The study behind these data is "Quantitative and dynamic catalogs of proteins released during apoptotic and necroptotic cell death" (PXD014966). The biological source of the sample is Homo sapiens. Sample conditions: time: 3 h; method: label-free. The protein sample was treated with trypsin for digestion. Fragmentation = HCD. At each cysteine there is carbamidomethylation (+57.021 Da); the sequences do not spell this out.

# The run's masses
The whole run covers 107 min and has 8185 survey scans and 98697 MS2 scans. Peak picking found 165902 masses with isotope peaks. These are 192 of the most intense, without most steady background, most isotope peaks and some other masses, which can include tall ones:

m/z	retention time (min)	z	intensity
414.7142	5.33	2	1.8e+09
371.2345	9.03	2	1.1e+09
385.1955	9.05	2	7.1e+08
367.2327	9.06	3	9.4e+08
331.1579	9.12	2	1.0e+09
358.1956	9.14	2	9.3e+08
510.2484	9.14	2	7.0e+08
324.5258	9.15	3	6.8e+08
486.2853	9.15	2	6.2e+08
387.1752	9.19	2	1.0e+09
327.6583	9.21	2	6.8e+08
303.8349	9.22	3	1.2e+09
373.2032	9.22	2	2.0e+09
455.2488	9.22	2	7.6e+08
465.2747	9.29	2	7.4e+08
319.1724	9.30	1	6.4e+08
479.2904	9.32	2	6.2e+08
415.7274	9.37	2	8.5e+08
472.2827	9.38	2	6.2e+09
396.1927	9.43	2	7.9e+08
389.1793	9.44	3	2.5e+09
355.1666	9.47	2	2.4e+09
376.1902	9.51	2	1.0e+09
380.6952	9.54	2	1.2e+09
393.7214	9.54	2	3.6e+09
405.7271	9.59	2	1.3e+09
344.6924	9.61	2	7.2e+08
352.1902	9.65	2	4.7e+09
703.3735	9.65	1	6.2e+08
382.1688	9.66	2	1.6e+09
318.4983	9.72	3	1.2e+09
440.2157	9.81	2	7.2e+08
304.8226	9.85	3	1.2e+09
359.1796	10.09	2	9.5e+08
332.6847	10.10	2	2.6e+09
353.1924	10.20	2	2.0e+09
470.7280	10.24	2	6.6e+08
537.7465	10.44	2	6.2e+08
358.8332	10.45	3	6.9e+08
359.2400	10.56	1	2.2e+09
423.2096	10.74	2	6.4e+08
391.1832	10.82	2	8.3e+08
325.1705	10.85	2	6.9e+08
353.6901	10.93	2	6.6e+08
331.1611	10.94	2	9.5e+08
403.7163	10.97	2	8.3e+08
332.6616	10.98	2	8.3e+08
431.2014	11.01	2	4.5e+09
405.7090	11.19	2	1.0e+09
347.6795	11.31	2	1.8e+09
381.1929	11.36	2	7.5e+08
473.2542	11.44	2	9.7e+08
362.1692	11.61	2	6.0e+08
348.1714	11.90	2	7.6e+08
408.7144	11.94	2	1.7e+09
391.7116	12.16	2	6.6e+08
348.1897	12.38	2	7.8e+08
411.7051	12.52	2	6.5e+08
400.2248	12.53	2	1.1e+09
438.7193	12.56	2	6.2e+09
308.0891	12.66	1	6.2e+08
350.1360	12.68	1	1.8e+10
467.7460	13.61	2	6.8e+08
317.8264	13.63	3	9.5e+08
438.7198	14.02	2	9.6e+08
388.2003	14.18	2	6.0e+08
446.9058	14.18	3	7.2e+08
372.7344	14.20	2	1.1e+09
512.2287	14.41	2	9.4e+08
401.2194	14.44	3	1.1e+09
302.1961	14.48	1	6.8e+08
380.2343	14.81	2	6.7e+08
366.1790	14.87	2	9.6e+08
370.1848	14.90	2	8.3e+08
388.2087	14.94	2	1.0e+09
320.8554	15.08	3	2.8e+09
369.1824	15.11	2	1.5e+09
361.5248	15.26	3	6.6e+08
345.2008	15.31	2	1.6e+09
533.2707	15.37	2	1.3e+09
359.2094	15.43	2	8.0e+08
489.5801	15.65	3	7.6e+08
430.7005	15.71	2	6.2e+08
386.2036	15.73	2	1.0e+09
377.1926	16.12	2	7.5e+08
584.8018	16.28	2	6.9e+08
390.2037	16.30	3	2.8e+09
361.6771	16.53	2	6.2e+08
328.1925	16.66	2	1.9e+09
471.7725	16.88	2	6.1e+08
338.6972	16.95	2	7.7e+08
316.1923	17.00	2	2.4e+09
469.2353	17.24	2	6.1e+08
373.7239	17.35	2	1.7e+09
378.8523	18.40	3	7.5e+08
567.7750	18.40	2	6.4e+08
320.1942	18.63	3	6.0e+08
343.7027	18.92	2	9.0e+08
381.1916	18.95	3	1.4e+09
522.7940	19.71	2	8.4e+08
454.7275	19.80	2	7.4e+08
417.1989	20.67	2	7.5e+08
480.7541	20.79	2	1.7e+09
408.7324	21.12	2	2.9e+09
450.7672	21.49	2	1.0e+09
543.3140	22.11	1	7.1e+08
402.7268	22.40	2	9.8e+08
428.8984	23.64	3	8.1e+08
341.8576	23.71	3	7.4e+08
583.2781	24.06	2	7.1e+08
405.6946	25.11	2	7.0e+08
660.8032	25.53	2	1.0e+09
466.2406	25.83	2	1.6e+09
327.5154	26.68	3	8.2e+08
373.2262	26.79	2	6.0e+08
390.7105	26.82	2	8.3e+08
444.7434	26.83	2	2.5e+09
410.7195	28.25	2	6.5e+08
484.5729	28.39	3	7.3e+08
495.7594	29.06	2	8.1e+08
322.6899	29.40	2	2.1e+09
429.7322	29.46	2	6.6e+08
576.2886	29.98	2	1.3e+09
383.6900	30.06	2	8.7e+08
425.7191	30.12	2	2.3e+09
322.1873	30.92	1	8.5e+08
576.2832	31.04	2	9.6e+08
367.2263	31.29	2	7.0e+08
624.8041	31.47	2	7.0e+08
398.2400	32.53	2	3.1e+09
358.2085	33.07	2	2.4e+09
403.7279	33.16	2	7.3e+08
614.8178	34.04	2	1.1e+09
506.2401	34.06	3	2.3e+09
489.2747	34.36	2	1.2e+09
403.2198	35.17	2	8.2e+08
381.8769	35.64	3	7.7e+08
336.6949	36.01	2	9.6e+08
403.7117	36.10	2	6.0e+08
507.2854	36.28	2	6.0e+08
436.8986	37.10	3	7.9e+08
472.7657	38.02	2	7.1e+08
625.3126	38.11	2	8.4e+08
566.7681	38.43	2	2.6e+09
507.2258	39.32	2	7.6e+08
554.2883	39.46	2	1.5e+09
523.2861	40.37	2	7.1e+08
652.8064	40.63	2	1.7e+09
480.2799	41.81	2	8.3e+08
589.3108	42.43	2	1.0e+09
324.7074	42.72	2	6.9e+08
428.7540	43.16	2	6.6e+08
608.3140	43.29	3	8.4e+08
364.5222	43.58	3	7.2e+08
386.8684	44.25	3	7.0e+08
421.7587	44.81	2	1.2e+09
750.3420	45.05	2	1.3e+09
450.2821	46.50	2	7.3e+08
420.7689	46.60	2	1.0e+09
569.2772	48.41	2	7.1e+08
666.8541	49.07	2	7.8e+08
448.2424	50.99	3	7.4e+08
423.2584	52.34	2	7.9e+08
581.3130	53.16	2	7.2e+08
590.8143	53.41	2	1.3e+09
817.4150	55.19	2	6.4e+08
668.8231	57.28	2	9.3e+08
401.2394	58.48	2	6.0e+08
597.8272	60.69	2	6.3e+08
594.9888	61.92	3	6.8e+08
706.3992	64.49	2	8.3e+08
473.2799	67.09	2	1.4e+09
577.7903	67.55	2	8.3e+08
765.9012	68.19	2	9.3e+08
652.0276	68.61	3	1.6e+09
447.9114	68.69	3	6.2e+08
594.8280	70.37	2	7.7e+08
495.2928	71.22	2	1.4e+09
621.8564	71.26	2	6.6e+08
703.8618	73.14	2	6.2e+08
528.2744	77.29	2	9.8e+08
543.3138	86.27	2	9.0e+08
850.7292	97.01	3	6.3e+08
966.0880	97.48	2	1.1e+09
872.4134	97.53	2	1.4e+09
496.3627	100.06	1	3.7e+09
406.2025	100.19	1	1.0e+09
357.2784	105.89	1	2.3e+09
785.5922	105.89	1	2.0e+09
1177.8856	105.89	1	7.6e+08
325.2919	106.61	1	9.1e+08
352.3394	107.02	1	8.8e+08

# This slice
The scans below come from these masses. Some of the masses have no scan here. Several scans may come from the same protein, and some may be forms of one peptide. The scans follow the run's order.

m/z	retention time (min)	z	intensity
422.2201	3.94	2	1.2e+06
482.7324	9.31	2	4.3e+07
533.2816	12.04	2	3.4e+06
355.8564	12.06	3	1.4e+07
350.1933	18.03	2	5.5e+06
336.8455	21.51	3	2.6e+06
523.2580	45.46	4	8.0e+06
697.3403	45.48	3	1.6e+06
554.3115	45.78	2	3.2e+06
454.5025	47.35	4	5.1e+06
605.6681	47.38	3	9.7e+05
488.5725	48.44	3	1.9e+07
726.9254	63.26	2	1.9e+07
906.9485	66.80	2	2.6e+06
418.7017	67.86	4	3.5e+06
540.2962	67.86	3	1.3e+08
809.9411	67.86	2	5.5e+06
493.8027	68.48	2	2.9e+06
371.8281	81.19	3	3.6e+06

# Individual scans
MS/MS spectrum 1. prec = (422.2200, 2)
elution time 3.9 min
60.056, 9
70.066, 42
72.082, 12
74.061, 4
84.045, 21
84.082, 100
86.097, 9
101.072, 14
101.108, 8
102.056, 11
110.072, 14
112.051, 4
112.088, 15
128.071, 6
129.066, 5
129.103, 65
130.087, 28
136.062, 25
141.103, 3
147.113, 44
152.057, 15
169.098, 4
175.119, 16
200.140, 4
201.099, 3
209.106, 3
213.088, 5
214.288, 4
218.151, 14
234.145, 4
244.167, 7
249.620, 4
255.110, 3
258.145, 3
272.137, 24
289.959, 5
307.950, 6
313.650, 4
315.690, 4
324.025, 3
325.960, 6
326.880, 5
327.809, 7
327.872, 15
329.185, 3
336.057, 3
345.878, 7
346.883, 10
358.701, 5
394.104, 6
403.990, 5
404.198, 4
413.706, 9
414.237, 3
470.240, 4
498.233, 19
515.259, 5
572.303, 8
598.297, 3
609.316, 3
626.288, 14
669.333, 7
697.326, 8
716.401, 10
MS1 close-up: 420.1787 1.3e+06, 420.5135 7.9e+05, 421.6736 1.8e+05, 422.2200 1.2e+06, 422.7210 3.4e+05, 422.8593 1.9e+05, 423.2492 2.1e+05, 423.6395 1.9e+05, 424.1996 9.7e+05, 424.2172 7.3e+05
Rank 1: RDPEQAK 0.80 or another sequence or form 0.20
Annotated peaks: 70.07 -> immonium P, 84.05 -> immonium E-18, 84.08 -> immonium K-17, 101.07 -> immonium Q, 101.11 -> immonium K, 102.06 -> immonium E, 112.09 -> immonium R-17, 129.10 -> y1-18, 130.09 -> y1-17, 147.11 -> y1, 200.14 -> y2-18, 218.15 -> y2, 249.62 -> b4^2, 255.11 -> b2-17, 272.14 -> b2, 313.65 -> b5^2, 329.19 -> y3-17, 413.71 -> precursor-17^2, 470.24 -> a4, 498.23 -> b4, 572.30 -> y5, 598.30 -> a5, 626.29 -> b5, 669.33 -> a6, 697.33 -> b6

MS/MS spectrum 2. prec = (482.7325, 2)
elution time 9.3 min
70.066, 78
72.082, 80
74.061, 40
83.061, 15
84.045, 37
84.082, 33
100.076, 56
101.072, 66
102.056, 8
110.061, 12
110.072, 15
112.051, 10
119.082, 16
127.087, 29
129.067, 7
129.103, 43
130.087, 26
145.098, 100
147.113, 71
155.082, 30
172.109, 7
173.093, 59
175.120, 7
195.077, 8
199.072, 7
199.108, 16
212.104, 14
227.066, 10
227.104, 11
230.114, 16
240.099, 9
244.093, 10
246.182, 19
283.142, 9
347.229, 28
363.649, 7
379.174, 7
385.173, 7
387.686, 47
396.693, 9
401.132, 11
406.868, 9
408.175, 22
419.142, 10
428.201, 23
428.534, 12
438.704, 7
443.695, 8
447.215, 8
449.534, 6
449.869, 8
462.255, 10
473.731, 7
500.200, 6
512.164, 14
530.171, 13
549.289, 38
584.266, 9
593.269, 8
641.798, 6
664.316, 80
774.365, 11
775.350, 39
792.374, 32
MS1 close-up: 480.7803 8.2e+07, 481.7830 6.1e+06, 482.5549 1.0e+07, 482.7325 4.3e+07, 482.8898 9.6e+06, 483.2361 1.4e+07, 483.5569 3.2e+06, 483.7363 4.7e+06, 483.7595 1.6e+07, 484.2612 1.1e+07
Rank 1: ATQDSDTVK 0.99
Annotated peaks: 72.08 -> immonium V, 74.06 -> immonium T, 84.05 -> immonium Q-17, 84.08 -> immonium K-17, 101.07 -> immonium Q, 129.10 -> y1-18, 130.09 -> y1-17, 145.10 -> a2, 147.11 -> y1, 155.08 -> b2-18, 173.09 -> b2, 212.10 -> internal TQ-18, 230.11 -> internal TQ, 244.09 -> internal QD, 246.18 -> y2, 283.14 -> b3-18, 347.23 -> y3, 387.69 -> y7-18^2, 396.69 -> y7^2, 419.14 -> internal DSDT, 438.70 -> y8-17^2, 447.22 -> y8^2, 462.26 -> y4, 473.73 -> precursor-18^2, 549.29 -> y5, 664.32 -> y6, 774.37 -> y7-18, 775.35 -> y7-17, 792.37 -> y7

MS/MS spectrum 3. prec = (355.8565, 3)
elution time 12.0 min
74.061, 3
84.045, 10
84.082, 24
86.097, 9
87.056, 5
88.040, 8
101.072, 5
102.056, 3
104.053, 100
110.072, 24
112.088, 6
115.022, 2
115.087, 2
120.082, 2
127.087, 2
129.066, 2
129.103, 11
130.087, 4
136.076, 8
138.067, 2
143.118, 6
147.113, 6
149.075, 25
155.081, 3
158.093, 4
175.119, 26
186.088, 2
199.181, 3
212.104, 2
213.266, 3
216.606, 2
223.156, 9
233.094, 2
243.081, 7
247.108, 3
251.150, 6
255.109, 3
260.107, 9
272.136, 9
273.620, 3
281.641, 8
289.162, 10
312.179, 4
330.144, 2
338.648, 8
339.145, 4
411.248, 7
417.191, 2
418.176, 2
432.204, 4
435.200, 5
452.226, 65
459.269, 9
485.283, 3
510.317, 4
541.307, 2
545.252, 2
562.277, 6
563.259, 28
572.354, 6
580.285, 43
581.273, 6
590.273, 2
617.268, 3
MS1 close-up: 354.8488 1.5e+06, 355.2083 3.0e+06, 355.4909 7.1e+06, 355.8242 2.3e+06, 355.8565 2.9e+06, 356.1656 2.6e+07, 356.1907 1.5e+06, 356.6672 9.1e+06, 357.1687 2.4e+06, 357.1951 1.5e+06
Rank 1: NGQNAAVVHR 0.90
Annotated peaks: 84.05 -> immonium Q-17, 87.06 -> a1, 101.07 -> immonium Q, 110.07 -> immonium H, 112.09 -> immonium R-17, 158.09 -> y1-17, 175.12 -> y1, 272.14 -> a3, 312.18 -> y2, 411.25 -> y3, 510.32 -> y4

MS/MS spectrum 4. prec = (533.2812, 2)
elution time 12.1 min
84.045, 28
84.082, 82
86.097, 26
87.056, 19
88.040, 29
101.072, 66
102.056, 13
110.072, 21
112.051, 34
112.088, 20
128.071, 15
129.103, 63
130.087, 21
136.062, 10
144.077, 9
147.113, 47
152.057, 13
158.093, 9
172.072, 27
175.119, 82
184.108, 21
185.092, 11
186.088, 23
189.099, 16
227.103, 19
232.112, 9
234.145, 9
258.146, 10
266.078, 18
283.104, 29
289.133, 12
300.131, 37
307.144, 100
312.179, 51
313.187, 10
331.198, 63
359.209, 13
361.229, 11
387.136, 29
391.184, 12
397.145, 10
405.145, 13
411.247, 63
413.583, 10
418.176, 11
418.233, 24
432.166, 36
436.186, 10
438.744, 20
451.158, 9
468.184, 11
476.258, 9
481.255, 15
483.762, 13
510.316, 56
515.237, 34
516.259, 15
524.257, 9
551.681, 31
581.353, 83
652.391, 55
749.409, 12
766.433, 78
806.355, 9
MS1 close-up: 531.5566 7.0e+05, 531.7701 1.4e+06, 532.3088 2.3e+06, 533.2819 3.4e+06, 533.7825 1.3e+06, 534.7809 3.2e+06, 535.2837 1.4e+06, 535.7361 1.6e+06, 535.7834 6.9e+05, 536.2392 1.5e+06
Same neutral mass as scan 3, in a different charge state and at about the same time. The peaks in common include that scan's y1, y2, y3 and y4.
Rank 1: NGQNAAVVHR 0.99
Annotated peaks: 84.05 -> immonium Q-17, 87.06 -> a1, 101.07 -> immonium Q, 110.07 -> immonium H, 112.09 -> immonium R-17, 144.08 -> a2, 158.09 -> y1-17, 172.07 -> b2, 175.12 -> y1, 283.10 -> b3-17, 300.13 -> b3, 312.18 -> y2, 397.15 -> b4-17, 411.25 -> y3, 468.18 -> b5-17, 476.26 -> y9^2, 510.32 -> y4, 581.35 -> y5, 652.39 -> y6, 749.41 -> y7-17, 766.43 -> y7

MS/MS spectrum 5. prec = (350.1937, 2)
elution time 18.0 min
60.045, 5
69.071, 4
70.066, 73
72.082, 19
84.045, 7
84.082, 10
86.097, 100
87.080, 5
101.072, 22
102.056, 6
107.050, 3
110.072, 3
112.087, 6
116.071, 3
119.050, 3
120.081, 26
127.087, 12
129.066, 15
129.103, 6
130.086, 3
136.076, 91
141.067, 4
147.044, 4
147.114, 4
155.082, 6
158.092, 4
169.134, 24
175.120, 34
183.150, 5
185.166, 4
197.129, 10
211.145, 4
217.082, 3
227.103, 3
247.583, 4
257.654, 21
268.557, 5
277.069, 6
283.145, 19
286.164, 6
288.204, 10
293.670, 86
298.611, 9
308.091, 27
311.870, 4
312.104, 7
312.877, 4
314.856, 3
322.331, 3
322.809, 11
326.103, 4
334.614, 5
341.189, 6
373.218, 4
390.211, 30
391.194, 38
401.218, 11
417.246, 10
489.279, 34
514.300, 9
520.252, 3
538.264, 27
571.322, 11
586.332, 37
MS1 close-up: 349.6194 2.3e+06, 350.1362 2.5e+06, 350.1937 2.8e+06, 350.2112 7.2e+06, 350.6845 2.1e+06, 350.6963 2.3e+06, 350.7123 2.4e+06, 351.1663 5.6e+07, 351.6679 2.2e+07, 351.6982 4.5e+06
Rank 1: GAGPEIR 0.98
Annotated peaks: 70.07 -> immonium P, 84.05 -> immonium E-18, 86.10 -> immonium L/I, 101.07 -> a2, 102.06 -> immonium E, 112.09 -> immonium R-17, 129.07 -> b2, 158.09 -> a3, 175.12 -> y1, 257.65 -> y4^2, 286.16 -> y5^2, 288.20 -> y2, 341.19 -> precursor-18^2, 417.25 -> y3, 514.30 -> y4, 571.32 -> y5

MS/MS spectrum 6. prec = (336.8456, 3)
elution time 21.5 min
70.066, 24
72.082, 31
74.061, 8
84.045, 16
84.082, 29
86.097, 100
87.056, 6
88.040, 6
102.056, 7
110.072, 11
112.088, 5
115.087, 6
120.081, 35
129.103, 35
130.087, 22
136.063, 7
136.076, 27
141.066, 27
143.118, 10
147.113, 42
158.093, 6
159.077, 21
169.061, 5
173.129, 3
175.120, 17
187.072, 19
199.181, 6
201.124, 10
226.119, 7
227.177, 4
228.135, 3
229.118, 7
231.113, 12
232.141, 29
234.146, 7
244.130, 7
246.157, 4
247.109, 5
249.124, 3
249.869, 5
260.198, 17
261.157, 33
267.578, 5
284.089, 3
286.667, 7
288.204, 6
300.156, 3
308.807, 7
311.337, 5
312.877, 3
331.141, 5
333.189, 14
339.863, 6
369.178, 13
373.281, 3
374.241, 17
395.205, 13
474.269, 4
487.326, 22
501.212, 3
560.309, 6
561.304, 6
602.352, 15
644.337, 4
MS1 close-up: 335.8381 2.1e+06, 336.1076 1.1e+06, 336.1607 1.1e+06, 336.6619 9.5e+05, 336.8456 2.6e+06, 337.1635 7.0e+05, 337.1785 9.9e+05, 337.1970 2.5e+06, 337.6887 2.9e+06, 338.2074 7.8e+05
Rank 1: NLHPDVTGR 0.95
Annotated peaks: 70.07 -> immonium P, 72.08 -> immonium V, 74.06 -> immonium T, 86.10 -> immonium L/I, 87.06 -> a1, 88.04 -> immonium D, 110.07 -> immonium H, 112.09 -> immonium R-17, 158.09 -> y1-17, 175.12 -> y1, 228.14 -> b2, 232.14 -> y2, 333.19 -> y3, 644.34 -> y6

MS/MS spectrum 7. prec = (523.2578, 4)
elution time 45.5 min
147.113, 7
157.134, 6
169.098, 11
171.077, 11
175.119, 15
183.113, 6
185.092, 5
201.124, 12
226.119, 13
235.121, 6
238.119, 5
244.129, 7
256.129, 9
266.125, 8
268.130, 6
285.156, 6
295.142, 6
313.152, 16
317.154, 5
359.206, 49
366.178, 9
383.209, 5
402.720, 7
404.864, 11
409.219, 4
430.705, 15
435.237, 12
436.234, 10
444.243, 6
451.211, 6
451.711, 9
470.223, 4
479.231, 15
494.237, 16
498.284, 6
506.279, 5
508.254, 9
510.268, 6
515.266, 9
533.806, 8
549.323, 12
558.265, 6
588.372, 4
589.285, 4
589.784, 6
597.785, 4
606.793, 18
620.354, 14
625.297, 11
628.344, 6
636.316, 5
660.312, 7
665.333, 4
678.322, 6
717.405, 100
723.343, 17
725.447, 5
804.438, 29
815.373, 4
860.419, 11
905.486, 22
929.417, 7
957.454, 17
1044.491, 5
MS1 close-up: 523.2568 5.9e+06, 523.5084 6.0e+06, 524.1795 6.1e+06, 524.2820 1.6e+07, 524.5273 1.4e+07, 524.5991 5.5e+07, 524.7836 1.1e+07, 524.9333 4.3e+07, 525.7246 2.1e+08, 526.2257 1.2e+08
Rank 1: DLHQPSLSPASPHSQGFER 0.99
Annotated peaks: 175.12 -> y1, 201.12 -> a2, 226.12 -> y3^2, 238.12 -> internal SPA-18, 256.13 -> internal SPA, 295.14 -> internal QPS-18, 313.15 -> internal QPS, 366.18 -> b3, 404.86 -> y11^3, 430.71 -> y7^2, 470.22 -> y8-18^2, 479.23 -> y8^2, 494.24 -> b4, 508.25 -> y4, 558.27 -> y10^2, 597.79 -> y11-18^2, 606.79 -> y11^2, 636.32 -> y5, 660.31 -> b6-18, 678.32 -> b6, 723.34 -> y6, 957.45 -> y8, 1044.49 -> y9

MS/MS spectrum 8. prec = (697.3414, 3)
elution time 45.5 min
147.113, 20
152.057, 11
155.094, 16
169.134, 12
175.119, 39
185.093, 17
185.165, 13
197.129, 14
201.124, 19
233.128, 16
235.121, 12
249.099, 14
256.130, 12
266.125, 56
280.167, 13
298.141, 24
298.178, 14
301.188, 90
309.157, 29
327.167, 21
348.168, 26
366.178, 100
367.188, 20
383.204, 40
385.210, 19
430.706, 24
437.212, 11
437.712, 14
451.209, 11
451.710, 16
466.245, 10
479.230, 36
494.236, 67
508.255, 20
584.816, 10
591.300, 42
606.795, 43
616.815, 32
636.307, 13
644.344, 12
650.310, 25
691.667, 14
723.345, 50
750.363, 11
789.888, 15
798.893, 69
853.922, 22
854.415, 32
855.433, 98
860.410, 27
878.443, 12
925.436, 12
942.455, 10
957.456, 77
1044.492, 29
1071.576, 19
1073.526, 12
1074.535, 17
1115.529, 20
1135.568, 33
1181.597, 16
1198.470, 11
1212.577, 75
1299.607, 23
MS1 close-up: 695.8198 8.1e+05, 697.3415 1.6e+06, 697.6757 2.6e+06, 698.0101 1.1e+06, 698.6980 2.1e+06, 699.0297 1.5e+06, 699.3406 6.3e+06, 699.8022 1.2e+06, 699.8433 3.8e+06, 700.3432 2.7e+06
Same neutral mass as scan 7, in a different charge state and at about the same time. The peaks in common include scan 7's y4, y5, y6, y7^2, y8, y8^2, y9 and y11^2.
Rank 1: DLHQPSLSPASPHSQGFER 0.99
Annotated peaks: 175.12 -> y1, 185.09 -> internal PS, 201.12 -> a2, 235.12 -> internal PH, 256.13 -> internal SPA, 266.13 -> internal HQ, 280.17 -> internal PSL-18, 298.18 -> internal PSL, 348.17 -> b3-18, 366.18 -> b3, 385.21 -> internal PSLS, 430.71 -> y7^2, 466.25 -> a4, 479.23 -> y8^2, 494.24 -> b4, 508.26 -> y4, 591.30 -> b5, 606.80 -> y11^2, 636.31 -> y5, 650.31 -> y12^2, 691.67 -> precursor-17^3, 723.35 -> y6, 750.36 -> y14^2, 789.89 -> y15-18^2, 798.89 -> y15^2, 853.92 -> y16-18^2, 854.42 -> y16-17^2, 860.41 -> y7, 878.44 -> b8, 957.46 -> y8, 1044.49 -> y9, 1115.53 -> y10, 1212.58 -> y11, 1299.61 -> y12

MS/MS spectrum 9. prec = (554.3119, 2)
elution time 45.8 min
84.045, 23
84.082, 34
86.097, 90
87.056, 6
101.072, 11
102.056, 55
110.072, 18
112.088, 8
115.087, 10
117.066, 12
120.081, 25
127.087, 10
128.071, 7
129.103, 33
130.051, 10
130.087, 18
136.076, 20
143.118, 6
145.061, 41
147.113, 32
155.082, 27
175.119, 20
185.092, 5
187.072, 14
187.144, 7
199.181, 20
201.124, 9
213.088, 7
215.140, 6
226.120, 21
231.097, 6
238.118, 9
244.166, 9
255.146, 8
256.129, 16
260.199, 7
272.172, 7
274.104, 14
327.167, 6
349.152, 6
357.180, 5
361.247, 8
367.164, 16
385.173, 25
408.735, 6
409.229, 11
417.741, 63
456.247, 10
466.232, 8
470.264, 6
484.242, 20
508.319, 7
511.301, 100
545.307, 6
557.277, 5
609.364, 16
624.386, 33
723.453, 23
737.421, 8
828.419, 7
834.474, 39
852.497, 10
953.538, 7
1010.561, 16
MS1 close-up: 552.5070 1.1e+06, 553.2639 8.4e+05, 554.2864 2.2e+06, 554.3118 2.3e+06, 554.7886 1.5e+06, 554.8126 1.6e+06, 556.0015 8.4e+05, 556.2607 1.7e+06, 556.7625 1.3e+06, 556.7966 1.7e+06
Rank 1: PGTEVIPAAPR 0.99
Annotated peaks: 84.05 -> immonium E-18, 86.10 -> immonium L/I, 102.06 -> immonium E, 112.09 -> immonium R-17, 127.09 -> a2, 155.08 -> b2, 175.12 -> y1, 213.09 -> internal TE-18, 231.10 -> internal TE, 238.12 -> b3-18, 255.15 -> y2-17, 256.13 -> b3, 272.17 -> y2, 357.18 -> a4, 367.16 -> b4-18, 385.17 -> b4, 456.25 -> a5, 466.23 -> b5-18, 484.24 -> b5, 511.30 -> y5, 545.31 -> precursor-18^2, 624.39 -> y6, 723.45 -> y7, 852.50 -> y8, 953.54 -> y9, 1010.56 -> y10

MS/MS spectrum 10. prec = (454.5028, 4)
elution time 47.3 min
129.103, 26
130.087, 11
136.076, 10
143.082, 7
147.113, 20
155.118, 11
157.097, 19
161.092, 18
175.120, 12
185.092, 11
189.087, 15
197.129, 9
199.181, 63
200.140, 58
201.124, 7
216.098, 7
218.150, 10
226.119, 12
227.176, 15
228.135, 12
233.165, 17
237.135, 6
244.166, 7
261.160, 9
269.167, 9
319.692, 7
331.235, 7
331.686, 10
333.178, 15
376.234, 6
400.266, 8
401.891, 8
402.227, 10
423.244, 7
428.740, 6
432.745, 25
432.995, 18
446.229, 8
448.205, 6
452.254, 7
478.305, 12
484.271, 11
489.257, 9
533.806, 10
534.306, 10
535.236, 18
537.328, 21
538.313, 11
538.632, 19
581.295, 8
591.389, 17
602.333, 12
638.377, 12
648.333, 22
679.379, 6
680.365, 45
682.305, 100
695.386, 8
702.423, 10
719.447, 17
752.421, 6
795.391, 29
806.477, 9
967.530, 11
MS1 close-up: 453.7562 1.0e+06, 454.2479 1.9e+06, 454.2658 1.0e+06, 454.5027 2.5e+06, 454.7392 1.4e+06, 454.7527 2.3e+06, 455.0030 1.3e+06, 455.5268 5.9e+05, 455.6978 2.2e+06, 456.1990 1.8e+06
Rank 1: SPQLSVHVTDLTHRPK 0.99
Annotated peaks: 129.10 -> y1-18, 130.09 -> y1-17, 147.11 -> y1, 157.10 -> a2, 185.09 -> b2, 244.17 -> y2, 269.17 -> y4^2, 319.69 -> y5^2, 376.23 -> y6^2, 400.27 -> y3, 401.89 -> y10^3, 402.23 -> y10^3+i, 432.75 -> y15^4, 433.00 -> y15^4+i, 484.27 -> y8^2, 533.81 -> y9^2, 534.31 -> y9^2+i, 537.33 -> y4, 602.33 -> y10^2, 638.38 -> y5, 695.39 -> y12^2, 967.53 -> y8

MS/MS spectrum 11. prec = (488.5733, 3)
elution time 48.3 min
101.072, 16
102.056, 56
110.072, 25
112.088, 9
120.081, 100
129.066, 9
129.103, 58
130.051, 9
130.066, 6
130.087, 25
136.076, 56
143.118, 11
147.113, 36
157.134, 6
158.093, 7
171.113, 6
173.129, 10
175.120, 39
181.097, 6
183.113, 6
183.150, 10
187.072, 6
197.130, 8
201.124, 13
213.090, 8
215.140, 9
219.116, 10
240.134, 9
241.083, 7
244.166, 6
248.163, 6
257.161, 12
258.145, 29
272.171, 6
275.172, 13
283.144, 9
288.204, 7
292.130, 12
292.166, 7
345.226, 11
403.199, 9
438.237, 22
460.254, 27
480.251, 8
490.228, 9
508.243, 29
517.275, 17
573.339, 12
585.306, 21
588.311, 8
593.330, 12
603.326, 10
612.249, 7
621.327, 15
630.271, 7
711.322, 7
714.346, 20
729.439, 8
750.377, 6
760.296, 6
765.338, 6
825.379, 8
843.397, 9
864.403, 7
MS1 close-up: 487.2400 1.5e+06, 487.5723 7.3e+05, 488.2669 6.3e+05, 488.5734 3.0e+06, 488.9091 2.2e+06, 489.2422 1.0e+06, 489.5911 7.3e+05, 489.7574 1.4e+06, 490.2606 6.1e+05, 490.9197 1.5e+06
Rank 1: KYSEIEEFYQK 0.99
Annotated peaks: 101.07 -> immonium Q, 102.06 -> immonium E, 120.08 -> immonium F, 129.10 -> y1-18, 130.09 -> y1-17, 136.08 -> immonium Y, 147.11 -> y1, 181.10 -> b3-18^2, 257.16 -> y2-18, 258.15 -> y2-17, 275.17 -> y2, 292.13 -> internal YQ, 292.17 -> b2, 438.24 -> y3, 490.23 -> b4-18, 508.24 -> b4, 585.31 -> y4, 593.33 -> a5, 621.33 -> b5, 714.35 -> y5, 750.38 -> b6, 825.38 -> y6-18, 843.40 -> y6

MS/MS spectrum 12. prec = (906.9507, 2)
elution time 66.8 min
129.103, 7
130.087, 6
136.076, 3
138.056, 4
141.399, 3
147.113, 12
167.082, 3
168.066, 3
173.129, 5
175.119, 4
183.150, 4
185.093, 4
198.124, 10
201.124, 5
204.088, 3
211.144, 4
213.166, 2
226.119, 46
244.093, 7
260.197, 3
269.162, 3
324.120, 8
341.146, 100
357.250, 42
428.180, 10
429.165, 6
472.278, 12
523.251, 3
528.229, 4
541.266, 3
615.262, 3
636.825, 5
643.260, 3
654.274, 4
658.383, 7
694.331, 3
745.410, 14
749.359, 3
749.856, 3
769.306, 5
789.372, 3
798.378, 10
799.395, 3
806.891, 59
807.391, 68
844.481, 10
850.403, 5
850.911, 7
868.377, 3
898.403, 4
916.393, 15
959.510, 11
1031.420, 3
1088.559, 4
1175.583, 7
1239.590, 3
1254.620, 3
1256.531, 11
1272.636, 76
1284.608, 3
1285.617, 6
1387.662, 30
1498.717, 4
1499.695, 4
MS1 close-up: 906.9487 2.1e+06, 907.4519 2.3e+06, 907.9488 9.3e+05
Rank 1: LSPQDPSEDVSSVDPLK 0.99
Annotated peaks: 129.10 -> y1-18, 130.09 -> y1-17, 147.11 -> y1, 167.08 -> internal SP-18, 173.13 -> a2, 183.15 -> internal PL-28, 185.09 -> internal SP, 198.12 -> internal PQ-28, 201.12 -> b2, 211.14 -> internal PL, 226.12 -> internal PQ, 244.09 -> internal QD, 260.20 -> y2, 341.15 -> internal PQD, 357.25 -> y3, 428.18 -> internal SPQD, 429.17 -> internal DPSE, 472.28 -> y4, 523.25 -> b5-18, 528.23 -> internal PSEDV, 541.27 -> b5, 615.26 -> internal PSEDVS, 636.83 -> y12^2, 654.27 -> internal PQDPSE, 658.38 -> y6, 694.33 -> y13^2, 745.41 -> y7, 749.36 -> y14-18^2, 749.86 -> y14-17^2, 798.38 -> y15-17^2, 806.89 -> y15^2, 807.39 -> y15^2+i, 844.48 -> y8, 850.40 -> y16^2, 850.91 -> y16^2+i, 959.51 -> y9, 1088.56 -> y10, 1175.58 -> y11, 1254.62 -> y12-18, 1272.64 -> y12, 1387.66 -> y13

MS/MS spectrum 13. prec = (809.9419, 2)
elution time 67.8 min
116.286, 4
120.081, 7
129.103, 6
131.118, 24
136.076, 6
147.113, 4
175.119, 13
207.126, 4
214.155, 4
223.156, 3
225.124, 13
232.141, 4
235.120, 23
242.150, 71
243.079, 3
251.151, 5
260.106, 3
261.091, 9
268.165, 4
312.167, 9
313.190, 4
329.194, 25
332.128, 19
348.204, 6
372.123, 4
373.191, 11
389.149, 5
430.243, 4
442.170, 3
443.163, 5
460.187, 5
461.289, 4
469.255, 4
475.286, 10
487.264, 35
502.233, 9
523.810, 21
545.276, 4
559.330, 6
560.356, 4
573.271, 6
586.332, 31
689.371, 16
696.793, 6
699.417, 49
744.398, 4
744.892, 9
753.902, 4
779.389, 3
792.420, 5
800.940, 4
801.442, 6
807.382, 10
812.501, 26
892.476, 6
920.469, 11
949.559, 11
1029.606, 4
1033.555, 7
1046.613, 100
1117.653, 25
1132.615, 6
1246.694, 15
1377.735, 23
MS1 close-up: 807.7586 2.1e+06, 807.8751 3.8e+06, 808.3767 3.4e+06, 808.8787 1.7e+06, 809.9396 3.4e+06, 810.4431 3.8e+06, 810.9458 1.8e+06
Rank 1: LQMEAPHIIVGTPGR 0.99
Annotated peaks: 175.12 -> y1, 207.13 -> internal PH-28, 214.16 -> a2, 223.16 -> internal HI-28, 225.12 -> b2-17, 232.14 -> y2, 235.12 -> internal PH, 242.15 -> b2, 243.08 -> internal ME-18, 251.15 -> internal HI, 260.11 -> internal QM, 261.09 -> internal ME, 312.17 -> y3-17, 329.19 -> y3, 332.13 -> internal MEA, 348.20 -> internal PHI, 373.19 -> b3, 389.15 -> internal QME, 430.24 -> y4, 460.19 -> internal QMEA, 461.29 -> internal PHII, 469.26 -> y5-18, 475.29 -> y9^2, 487.26 -> y5, 502.23 -> b4, 523.81 -> y10^2, 545.28 -> a5, 559.33 -> y11^2, 560.36 -> internal PHIIV, 573.27 -> b5, 586.33 -> y6, 689.37 -> y13^2, 699.42 -> y7, 744.40 -> y14-18^2, 744.89 -> y14-17^2, 779.39 -> a7, 800.94 -> precursor-18^2, 801.44 -> precursor-18^2+i, 807.38 -> b7, 812.50 -> y8, 892.48 -> a8, 920.47 -> b8, 949.56 -> y9, 1033.56 -> b9, 1046.61 -> y10, 1117.65 -> y11, 1132.62 -> b10, 1246.69 -> y12, 1377.74 -> y13

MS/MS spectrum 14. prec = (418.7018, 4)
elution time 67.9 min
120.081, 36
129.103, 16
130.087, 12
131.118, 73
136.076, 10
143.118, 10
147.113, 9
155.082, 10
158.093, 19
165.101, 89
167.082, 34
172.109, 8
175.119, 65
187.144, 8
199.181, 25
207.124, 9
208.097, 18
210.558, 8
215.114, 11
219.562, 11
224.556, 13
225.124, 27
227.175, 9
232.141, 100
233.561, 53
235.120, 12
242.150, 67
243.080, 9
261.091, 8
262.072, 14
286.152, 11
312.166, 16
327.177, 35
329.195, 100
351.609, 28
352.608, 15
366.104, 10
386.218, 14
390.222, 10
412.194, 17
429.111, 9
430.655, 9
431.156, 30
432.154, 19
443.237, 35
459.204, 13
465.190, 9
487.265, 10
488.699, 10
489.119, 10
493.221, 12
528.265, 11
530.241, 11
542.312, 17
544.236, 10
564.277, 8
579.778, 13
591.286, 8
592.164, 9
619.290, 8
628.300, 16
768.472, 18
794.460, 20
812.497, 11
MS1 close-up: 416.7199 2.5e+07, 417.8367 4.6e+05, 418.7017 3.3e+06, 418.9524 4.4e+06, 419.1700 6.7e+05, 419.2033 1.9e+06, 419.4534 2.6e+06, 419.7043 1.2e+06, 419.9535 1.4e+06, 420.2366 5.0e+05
Rank 1: LQMEAPHIIVGTPGR with an iron(III) ion in place of three protons (+52.911 Da) (unlocalised) 0.40 or another sequence or form 0.60
Annotated peaks: 158.09 -> y1-17, 165.10 -> y3^2, 175.12 -> y1, 215.11 -> y2-17, 225.12 -> b2-17, 232.14 -> y2, 242.15 -> b2, 312.17 -> y3-17, 329.20 -> y3, 430.66 -> b7^2, 487.27 -> y5, 812.50 -> y8

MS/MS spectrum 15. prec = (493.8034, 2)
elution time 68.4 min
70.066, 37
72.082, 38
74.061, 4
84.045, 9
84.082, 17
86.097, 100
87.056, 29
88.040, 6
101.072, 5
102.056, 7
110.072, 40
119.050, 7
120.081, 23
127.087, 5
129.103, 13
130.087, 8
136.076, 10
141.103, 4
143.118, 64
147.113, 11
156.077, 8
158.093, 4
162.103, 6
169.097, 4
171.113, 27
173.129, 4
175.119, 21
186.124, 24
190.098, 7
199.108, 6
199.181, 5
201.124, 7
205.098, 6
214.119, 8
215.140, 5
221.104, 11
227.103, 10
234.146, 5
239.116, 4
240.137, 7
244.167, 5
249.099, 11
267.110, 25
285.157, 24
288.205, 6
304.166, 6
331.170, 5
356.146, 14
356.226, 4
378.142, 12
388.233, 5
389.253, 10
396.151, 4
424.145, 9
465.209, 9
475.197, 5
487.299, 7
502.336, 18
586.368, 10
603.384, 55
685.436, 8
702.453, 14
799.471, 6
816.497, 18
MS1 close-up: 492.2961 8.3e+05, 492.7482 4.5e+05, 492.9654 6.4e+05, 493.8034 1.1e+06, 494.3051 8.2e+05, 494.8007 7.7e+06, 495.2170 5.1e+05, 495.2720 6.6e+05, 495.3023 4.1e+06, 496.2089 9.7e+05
Rank 1: GLNVTLTIR 0.99
Annotated peaks: 72.08 -> immonium V, 74.06 -> immonium T, 86.10 -> immonium L/I, 87.06 -> immonium N, 143.12 -> a2, 158.09 -> y1-17, 171.11 -> b2, 173.13 -> internal VT-28, 175.12 -> y1, 186.12 -> internal NV-28, 201.12 -> internal VT, 214.12 -> internal NV, 215.14 -> internal TL, 285.16 -> b3, 288.21 -> y2, 389.25 -> y3, 502.34 -> y4, 603.38 -> y5, 702.45 -> y6, 799.47 -> y7-17, 816.50 -> y7

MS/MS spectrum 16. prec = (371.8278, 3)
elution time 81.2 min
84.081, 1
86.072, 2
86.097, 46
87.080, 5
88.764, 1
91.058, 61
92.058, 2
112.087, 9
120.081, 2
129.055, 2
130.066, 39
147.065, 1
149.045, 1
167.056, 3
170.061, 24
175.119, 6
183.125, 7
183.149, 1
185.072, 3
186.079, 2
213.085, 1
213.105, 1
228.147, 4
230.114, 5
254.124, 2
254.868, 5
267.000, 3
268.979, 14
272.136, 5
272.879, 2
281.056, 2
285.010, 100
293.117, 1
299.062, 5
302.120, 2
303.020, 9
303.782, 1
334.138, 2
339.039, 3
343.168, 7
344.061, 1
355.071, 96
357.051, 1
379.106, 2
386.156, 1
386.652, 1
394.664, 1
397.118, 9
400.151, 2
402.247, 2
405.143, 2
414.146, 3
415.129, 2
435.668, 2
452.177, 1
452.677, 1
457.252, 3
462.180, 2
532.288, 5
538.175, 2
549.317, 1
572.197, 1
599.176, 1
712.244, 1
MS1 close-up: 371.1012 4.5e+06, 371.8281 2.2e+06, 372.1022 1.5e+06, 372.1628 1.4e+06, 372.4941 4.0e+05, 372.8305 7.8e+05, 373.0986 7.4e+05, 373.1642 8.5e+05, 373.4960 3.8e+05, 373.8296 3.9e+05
Rank 1: IPDWFLNR with an iron(III) ion in place of three protons (+52.911 Da); the site is not settled 0.40 or another sequence or form 0.60
Annotated peaks: 86.10 -> immonium L/I, 112.09 -> immonium R-17, 120.08 -> immonium F, 175.12 -> y1, 183.15 -> a2, 272.14 -> y2-17, 402.25 -> y3, 452.18 -> y6^2, 532.29 -> y4-17, 549.32 -> y4

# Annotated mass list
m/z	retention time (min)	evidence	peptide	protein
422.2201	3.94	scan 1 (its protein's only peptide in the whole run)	RDPEQAK (uncertain)	LCOR, if the peptide is right (rests on one peptide)
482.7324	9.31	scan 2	ATQDSDTVK	TOR1AIP1
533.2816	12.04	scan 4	NGQNAAVVHR	TOR1AIP1
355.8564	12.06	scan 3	NGQNAAVVHR	TOR1AIP1
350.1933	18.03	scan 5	GAGPEIR	CYRIA
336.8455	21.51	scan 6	NLHPDVTGR	SKP2
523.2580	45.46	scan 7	DLHQPSLSPASPHSQGFER	OSBPL8
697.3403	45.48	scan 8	DLHQPSLSPASPHSQGFER	OSBPL8
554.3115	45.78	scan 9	PGTEVIPAAPR	FLYWCH2
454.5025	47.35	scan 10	SPQLSVHVTDLTHRPK	CD33
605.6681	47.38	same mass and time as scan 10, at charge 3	SPQLSVHVTDLTHRPK	CD33
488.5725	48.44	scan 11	KYSEIEEFYQK	HS1BP3
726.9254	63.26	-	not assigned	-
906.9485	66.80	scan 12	LSPQDPSEDVSSVDPLK	HS1BP3
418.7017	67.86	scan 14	LQMEAPHIIVGTPGR + an iron(III) ion in place of three protons (+52.911 Da) (site open) (only a guess)	EIF4A1, if the peptide is right
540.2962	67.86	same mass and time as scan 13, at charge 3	LQMEAPHIIVGTPGR	EIF4A1
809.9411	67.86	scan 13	LQMEAPHIIVGTPGR	EIF4A1
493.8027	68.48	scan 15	GLNVTLTIR	PCBP1 (or a close relative)
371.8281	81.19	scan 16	IPDWFLNR with an iron(III) ion in place of three protons (+52.911 Da) (unlocalised) (only a guess)	RPS18, if the peptide is right

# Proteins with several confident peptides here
- Scans 2, 3 and 4: 2 peptides of Torsin-1A-interacting protein 1 (TOR1AIP1, Q5JTV8). These scans cover residues 450-458 and 471-480 of its 583 residues.
- Scans 11 and 12: 2 peptides of HCLS1-binding protein 3 (HS1BP3, Q53T59). These scans cover residues 70-80 and 248-264 of its 392 residues.